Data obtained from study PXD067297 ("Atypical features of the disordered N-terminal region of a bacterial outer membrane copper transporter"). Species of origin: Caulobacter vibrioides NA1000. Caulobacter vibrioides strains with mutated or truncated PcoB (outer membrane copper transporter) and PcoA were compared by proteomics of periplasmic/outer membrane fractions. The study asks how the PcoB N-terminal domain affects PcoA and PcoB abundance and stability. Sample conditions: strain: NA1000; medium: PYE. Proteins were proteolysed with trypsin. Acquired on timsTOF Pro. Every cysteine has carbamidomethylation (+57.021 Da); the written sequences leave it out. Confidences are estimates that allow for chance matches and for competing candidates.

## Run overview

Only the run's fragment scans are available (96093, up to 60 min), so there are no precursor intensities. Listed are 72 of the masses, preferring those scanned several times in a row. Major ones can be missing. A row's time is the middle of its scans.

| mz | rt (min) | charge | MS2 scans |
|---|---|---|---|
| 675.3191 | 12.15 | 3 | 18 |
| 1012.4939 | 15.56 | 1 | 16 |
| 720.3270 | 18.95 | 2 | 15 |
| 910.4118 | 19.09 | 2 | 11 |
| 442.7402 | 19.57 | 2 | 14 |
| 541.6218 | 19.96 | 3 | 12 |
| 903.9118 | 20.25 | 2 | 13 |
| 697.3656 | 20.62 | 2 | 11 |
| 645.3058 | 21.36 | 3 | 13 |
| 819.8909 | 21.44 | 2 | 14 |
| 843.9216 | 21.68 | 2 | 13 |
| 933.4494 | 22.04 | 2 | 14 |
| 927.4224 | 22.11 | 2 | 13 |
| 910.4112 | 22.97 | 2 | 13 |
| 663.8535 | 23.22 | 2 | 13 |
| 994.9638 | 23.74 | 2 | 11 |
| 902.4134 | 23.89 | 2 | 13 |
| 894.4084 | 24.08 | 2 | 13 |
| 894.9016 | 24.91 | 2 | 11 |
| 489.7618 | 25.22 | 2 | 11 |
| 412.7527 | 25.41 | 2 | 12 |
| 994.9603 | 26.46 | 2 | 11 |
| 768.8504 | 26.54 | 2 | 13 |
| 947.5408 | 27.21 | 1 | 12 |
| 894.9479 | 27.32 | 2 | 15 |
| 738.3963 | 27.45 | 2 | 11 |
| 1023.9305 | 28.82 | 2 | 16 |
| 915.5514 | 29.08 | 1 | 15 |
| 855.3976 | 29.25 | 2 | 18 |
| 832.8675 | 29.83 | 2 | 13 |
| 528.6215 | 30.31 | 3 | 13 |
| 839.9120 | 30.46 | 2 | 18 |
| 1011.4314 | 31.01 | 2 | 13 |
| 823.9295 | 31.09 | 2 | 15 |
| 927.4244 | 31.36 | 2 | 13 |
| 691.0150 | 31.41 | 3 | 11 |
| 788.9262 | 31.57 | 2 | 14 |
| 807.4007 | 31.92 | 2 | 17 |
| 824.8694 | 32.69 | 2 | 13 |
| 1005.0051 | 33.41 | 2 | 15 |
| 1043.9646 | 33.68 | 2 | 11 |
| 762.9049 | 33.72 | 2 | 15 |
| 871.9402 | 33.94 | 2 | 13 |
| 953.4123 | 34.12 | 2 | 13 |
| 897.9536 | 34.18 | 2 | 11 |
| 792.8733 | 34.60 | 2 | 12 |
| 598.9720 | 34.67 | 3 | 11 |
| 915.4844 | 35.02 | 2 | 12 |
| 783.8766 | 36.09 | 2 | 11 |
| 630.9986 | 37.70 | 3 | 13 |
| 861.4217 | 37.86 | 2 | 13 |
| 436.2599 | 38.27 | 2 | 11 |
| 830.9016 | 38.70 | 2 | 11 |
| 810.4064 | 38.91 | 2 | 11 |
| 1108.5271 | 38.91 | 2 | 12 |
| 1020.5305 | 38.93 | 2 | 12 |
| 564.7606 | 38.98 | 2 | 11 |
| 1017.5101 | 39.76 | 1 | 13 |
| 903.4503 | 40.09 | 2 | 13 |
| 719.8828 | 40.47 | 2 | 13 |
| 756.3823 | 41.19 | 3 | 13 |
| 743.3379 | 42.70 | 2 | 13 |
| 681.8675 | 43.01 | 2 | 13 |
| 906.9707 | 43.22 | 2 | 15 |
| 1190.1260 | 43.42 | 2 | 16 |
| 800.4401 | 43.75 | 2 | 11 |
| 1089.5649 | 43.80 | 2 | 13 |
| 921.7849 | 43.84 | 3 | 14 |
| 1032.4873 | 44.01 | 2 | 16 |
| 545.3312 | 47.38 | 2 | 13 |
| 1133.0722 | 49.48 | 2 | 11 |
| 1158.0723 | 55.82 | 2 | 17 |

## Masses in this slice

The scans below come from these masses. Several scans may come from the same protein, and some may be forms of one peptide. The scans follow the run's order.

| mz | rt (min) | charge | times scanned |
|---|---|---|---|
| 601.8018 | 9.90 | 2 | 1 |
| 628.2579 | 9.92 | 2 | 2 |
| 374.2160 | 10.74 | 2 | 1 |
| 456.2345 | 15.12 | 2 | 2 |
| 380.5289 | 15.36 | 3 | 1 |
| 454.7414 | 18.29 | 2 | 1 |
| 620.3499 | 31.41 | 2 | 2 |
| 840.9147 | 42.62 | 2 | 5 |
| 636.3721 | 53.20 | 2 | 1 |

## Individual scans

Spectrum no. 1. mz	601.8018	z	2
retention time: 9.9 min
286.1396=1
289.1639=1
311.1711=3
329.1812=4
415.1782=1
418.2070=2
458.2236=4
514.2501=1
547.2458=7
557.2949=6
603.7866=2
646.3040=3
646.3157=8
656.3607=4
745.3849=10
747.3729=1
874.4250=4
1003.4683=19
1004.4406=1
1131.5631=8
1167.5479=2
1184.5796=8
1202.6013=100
Sequence: AKEEVVEENR (prob. 99%)
Peak labels:
1202.6013 precursor
1003.4683 y8
745.3849 y6
646.3157 y5
1131.5631 y9
547.2458 y4
557.2949 b5
874.4250 y7
656.3607 b6
329.1812 b3
458.2236 b4
311.1711 b3-H2O
418.2070 y3
289.1639 y2

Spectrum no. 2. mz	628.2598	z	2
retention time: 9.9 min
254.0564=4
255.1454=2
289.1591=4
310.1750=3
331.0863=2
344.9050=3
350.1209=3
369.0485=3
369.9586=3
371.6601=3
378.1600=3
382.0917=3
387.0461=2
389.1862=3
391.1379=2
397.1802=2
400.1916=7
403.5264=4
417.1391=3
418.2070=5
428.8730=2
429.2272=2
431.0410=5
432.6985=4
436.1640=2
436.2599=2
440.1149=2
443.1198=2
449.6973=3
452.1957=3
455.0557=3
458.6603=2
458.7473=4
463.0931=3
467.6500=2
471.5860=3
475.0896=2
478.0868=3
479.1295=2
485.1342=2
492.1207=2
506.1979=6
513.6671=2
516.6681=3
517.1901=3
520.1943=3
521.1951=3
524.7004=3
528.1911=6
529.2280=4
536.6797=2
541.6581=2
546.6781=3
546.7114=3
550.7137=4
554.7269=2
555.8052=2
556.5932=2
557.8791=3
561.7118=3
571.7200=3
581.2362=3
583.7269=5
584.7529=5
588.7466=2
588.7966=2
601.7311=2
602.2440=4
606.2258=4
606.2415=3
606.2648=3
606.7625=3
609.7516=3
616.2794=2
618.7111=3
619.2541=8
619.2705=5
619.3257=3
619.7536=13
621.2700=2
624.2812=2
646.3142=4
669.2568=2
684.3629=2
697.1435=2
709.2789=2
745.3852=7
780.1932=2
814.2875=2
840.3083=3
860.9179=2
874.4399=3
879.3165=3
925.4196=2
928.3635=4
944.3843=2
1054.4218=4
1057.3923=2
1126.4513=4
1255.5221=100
Relative to scan 1, the neutral mass is about 52.92 Da heavier. Shared peaks include scan 1's y2, y3, y5, y6 and y7. Moved by the same mass: scan 1's b3 to 382.0917, b6 to 709.2789.
Sequence: AKEEVVEENR with an iron(III) ion in place of three protons (+52.911 Da); the site is not settled (prob. 60%)
Peak labels:
1255.5221 precursor
619.7536 precursor-NH3 2+
619.2541 precursor-H2O 2+
400.1916 y3-H2O
745.3852 y6
418.2070 y3
583.7269 y9-H2O 2+
646.3142 y5
289.1591 y2
529.2280 y4-H2O
382.0917 b3
874.4399 y7
709.2789 b6

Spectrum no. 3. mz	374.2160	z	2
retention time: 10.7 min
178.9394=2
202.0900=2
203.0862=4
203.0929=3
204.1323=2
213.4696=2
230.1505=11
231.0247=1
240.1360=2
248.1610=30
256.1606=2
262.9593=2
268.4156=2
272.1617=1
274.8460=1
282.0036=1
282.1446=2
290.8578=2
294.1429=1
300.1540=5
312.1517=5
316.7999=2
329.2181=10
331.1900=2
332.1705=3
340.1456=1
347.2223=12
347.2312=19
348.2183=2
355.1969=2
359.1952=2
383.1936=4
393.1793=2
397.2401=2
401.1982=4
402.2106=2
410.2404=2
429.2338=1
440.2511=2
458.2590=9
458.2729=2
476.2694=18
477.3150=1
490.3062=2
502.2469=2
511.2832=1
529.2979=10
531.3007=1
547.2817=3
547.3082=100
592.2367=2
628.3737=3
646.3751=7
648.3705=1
Sequence: TVAEVTK (prob. 99%)
Peak labels:
547.3082 y5
248.1610 y2
347.2312 y3
476.2694 y4
230.1505 y2-H2O
529.2979 y5-H2O
329.2181 y3-H2O
458.2590 y4-H2O
646.3751 y6
300.1540 internal VAE
383.1936 b4-H2O
401.1982 b4
628.3737 y6-H2O
282.1446 internal VAE-H2O
272.1617 b3

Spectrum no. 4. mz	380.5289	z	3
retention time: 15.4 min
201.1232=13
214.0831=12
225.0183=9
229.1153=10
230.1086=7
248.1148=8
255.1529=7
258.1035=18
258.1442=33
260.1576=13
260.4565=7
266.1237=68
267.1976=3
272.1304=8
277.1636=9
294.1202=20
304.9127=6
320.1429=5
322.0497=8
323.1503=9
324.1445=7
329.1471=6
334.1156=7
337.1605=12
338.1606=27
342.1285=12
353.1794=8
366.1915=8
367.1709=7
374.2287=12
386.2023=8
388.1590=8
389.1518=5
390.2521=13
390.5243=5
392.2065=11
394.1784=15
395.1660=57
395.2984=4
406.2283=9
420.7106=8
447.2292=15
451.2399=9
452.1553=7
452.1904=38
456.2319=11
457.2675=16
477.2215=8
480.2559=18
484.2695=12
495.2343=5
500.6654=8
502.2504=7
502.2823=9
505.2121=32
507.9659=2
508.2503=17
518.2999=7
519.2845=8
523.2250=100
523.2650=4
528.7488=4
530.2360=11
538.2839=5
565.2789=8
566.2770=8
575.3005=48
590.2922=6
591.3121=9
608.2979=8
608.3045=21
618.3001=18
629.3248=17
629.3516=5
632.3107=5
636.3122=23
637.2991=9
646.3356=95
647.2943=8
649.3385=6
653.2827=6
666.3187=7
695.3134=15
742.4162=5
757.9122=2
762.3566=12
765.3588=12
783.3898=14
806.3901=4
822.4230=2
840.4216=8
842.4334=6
Sequence: DIAGHAGEIEK (prob. 98%)
Peak labels:
646.3356 y6
266.1237 internal AGH
395.1660 internal HAGE
575.3005 y5
258.1442 y2-H2O
629.3248 y6-NH3
447.2292 y9-H2O 2+
783.3898 y7
201.1232 a2
337.1605 internal AGHA
392.2065 y7 2+
456.2319 y9 2+
229.1153 b2
840.4216 y8
420.7106 y8 2+
565.2789 b6
367.1709 b8-H2O 2+
822.4230 y8-H2O

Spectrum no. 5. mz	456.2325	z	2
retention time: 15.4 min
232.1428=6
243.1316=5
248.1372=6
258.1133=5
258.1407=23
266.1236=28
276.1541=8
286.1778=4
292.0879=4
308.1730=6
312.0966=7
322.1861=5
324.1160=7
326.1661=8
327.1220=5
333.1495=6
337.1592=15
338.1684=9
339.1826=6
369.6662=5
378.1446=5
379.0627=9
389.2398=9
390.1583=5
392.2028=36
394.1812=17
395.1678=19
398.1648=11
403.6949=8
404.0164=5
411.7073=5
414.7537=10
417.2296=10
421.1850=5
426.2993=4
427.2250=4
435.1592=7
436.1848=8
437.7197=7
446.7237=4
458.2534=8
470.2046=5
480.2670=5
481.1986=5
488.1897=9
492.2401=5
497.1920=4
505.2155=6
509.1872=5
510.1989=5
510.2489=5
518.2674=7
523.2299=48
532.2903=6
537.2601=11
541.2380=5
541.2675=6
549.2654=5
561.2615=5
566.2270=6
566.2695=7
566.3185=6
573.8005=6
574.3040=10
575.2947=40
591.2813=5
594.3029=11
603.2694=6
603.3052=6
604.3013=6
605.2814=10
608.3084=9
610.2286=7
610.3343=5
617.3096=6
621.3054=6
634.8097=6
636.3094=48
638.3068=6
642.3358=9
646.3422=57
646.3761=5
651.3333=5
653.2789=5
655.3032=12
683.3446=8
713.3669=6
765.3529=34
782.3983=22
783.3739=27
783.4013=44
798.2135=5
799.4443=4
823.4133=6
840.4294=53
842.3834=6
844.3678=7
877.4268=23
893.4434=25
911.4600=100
Compared with scan 4, this peptide measures about 228.11 Da lighter. Recurring here: scan 4's y5, y6, y7, y7 2+ and y8. Moved by the same mass: scan 4's b6 to 337.1592 (b4 here).
Sequence: AGHAGEIEK (prob. 99%)
Peak labels:
911.4600 precursor
646.3422 y6
840.4294 y8
523.2299 b6
636.3094 b7
783.4013 y7
575.2947 y5
392.2028 y7 2+
765.3529 b8
266.1236 b3
258.1407 y2-H2O
395.1678 internal HAGE
394.1812 b5
337.1592 b4
389.2398 y3
276.1541 y2
505.2155 b6-H2O
411.7073 y8-H2O 2+

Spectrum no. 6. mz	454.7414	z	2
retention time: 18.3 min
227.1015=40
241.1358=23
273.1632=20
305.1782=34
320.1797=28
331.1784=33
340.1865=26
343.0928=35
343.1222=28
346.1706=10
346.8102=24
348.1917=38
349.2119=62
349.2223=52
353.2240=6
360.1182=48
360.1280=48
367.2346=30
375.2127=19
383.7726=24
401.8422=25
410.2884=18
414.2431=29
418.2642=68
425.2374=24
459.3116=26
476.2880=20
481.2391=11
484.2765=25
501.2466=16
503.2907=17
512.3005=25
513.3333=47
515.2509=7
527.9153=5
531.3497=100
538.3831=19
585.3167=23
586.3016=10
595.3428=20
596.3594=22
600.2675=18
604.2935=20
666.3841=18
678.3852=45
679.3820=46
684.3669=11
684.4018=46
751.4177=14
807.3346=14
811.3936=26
Sequence: ETM[Oxidation]LISAK (prob. 99%)
Peak labels:
531.3497 y5
418.2642 y4
360.1182 b3-H2O
513.3333 y5-H2O
678.3852 y6
305.1782 y3
331.1784 y6-NH3 2+
604.2935 b5
586.3016 b5-H2O

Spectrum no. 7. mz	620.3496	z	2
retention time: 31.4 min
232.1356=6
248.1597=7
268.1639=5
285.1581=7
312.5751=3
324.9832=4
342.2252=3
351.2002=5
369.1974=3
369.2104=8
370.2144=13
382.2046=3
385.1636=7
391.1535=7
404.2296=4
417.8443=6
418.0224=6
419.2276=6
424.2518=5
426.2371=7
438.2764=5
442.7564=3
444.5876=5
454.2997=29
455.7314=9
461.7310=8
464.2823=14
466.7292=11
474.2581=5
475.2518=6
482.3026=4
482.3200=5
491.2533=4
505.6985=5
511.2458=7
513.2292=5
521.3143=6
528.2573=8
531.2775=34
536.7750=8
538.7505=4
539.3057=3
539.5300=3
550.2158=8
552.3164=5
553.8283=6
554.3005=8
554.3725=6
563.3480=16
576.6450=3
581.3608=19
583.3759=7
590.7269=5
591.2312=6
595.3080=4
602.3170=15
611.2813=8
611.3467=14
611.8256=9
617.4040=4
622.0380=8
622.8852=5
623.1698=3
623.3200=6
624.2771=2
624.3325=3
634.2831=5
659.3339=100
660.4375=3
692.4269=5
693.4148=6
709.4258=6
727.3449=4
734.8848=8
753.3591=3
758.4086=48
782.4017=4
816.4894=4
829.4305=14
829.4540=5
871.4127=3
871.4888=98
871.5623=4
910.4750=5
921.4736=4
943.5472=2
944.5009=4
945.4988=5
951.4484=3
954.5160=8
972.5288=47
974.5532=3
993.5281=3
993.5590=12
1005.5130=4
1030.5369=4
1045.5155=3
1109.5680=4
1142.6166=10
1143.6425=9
Sequence: PGLTIVGAGPETK (prob. 99%)
Peak labels:
659.3339 y7
871.4888 y9
758.4086 y8
972.5288 y10
531.2775 y5
454.2997 a5
581.3608 b6
563.3480 b6-H2O
602.3170 y6
611.3467 precursor-H2O 2+
464.2823 b5-H2O
611.8256 precursor-NH3 2+
369.2104 b4
954.5160 y10-H2O
285.1581 internal VGAG
248.1597 y2
709.4258 b8
268.1639 b3
474.2581 y4
351.2002 b4-H2O
482.3026 b5

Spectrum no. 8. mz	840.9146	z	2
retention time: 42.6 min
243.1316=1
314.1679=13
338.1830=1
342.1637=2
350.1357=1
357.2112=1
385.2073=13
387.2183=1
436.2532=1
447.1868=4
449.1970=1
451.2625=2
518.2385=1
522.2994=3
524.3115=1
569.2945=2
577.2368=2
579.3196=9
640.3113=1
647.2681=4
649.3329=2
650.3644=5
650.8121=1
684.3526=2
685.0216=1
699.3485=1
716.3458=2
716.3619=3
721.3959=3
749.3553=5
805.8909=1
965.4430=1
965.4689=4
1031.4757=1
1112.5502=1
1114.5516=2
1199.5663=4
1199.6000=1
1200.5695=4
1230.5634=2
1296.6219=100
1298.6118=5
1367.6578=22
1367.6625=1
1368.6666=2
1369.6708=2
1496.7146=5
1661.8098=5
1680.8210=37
Sequence: ALEAPSFDEAAGALYR (prob. 99%)
Peak labels:
1296.6219 y12
1680.8210 precursor
1367.6578 y13
385.2073 b4
314.1679 b3
579.3196 y5
1496.7146 y14
650.3644 y6
1200.5695 y11 M+1
447.1868 internal PSFD
1199.5663 y11
647.2681 internal PSFDEA
965.4689 y9
716.3619 b7
721.3959 y7
522.2994 y4
451.2625 y3
1369.6708 y13 M+2
1368.6666 y13 M+1
1230.5634 b13
569.2945 b6
1112.5502 y10
640.3113 y12-NH3 2+
338.1830 y2
357.2112 a4
243.1316 internal LE
1031.4757 b10
350.1357 internal SFD

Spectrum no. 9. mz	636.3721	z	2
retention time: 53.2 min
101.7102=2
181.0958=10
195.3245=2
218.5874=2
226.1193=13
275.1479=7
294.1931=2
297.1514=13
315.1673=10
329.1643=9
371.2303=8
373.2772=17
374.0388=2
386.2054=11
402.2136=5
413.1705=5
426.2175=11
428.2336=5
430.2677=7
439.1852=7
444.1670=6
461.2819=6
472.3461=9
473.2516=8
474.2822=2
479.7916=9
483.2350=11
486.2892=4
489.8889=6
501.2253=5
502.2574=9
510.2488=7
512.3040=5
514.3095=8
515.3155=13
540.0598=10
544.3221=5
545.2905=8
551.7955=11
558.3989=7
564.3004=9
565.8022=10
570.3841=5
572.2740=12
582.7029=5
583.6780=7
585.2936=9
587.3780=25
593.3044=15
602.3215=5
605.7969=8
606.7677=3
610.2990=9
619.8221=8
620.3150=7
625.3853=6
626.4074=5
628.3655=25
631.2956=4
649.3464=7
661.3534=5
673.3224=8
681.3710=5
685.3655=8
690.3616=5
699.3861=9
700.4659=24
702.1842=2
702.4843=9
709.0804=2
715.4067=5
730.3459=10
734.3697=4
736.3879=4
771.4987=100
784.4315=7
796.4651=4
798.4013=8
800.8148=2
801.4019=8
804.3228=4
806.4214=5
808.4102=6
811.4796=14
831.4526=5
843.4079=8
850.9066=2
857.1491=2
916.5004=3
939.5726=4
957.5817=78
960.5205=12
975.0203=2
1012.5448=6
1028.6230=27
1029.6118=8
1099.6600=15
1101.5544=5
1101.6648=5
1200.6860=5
Sequence: ATAAWALDVILK (prob. 99%)
Peak labels:
771.4987 y7
957.5817 y8
1028.6230 y9
587.3780 y5
700.4659 y6
373.2772 y3
1099.6600 y10
297.1514 b4-H2O
226.1193 b3-H2O
572.2740 b6
483.2350 b5-H2O
315.1673 b4
329.1643 internal AAW
472.3461 y4
685.3655 b7
1012.5448 b10
1200.6860 y11
939.5726 y8-H2O

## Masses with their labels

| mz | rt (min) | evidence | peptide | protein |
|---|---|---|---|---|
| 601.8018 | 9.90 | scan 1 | AKEEVVEENR | valS |
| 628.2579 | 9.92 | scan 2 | AKEEVVEENR, carrying an iron(III) ion in place of three protons (+52.911 Da) at an undetermined site (uncertain) | valS, if the peptide is right |
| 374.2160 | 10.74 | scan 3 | TVAEVTK | valS |
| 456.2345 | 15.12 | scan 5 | AGHAGEIEK | valS |
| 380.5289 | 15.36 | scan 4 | DIAGHAGEIEK | valS |
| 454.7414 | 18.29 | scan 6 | ETM[Oxidation]LISAK | valS |
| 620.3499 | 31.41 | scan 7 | PGLTIVGAGPETK | valS |
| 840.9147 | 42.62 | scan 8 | ALEAPSFDEAAGALYR | valS |
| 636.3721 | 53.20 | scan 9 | ATAAWALDVILK | valS |

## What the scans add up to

- Scans 1, 3, 4, 5, 6, 7, 8 and 9: 8 peptides of Valine--tRNA ligase (valS, Q9A8N3). These scans cover residues 640-662, 693-704, 729-736, 778-790, 849-859 and 873-882 of its 906 residues. Scan 2 may belong here too.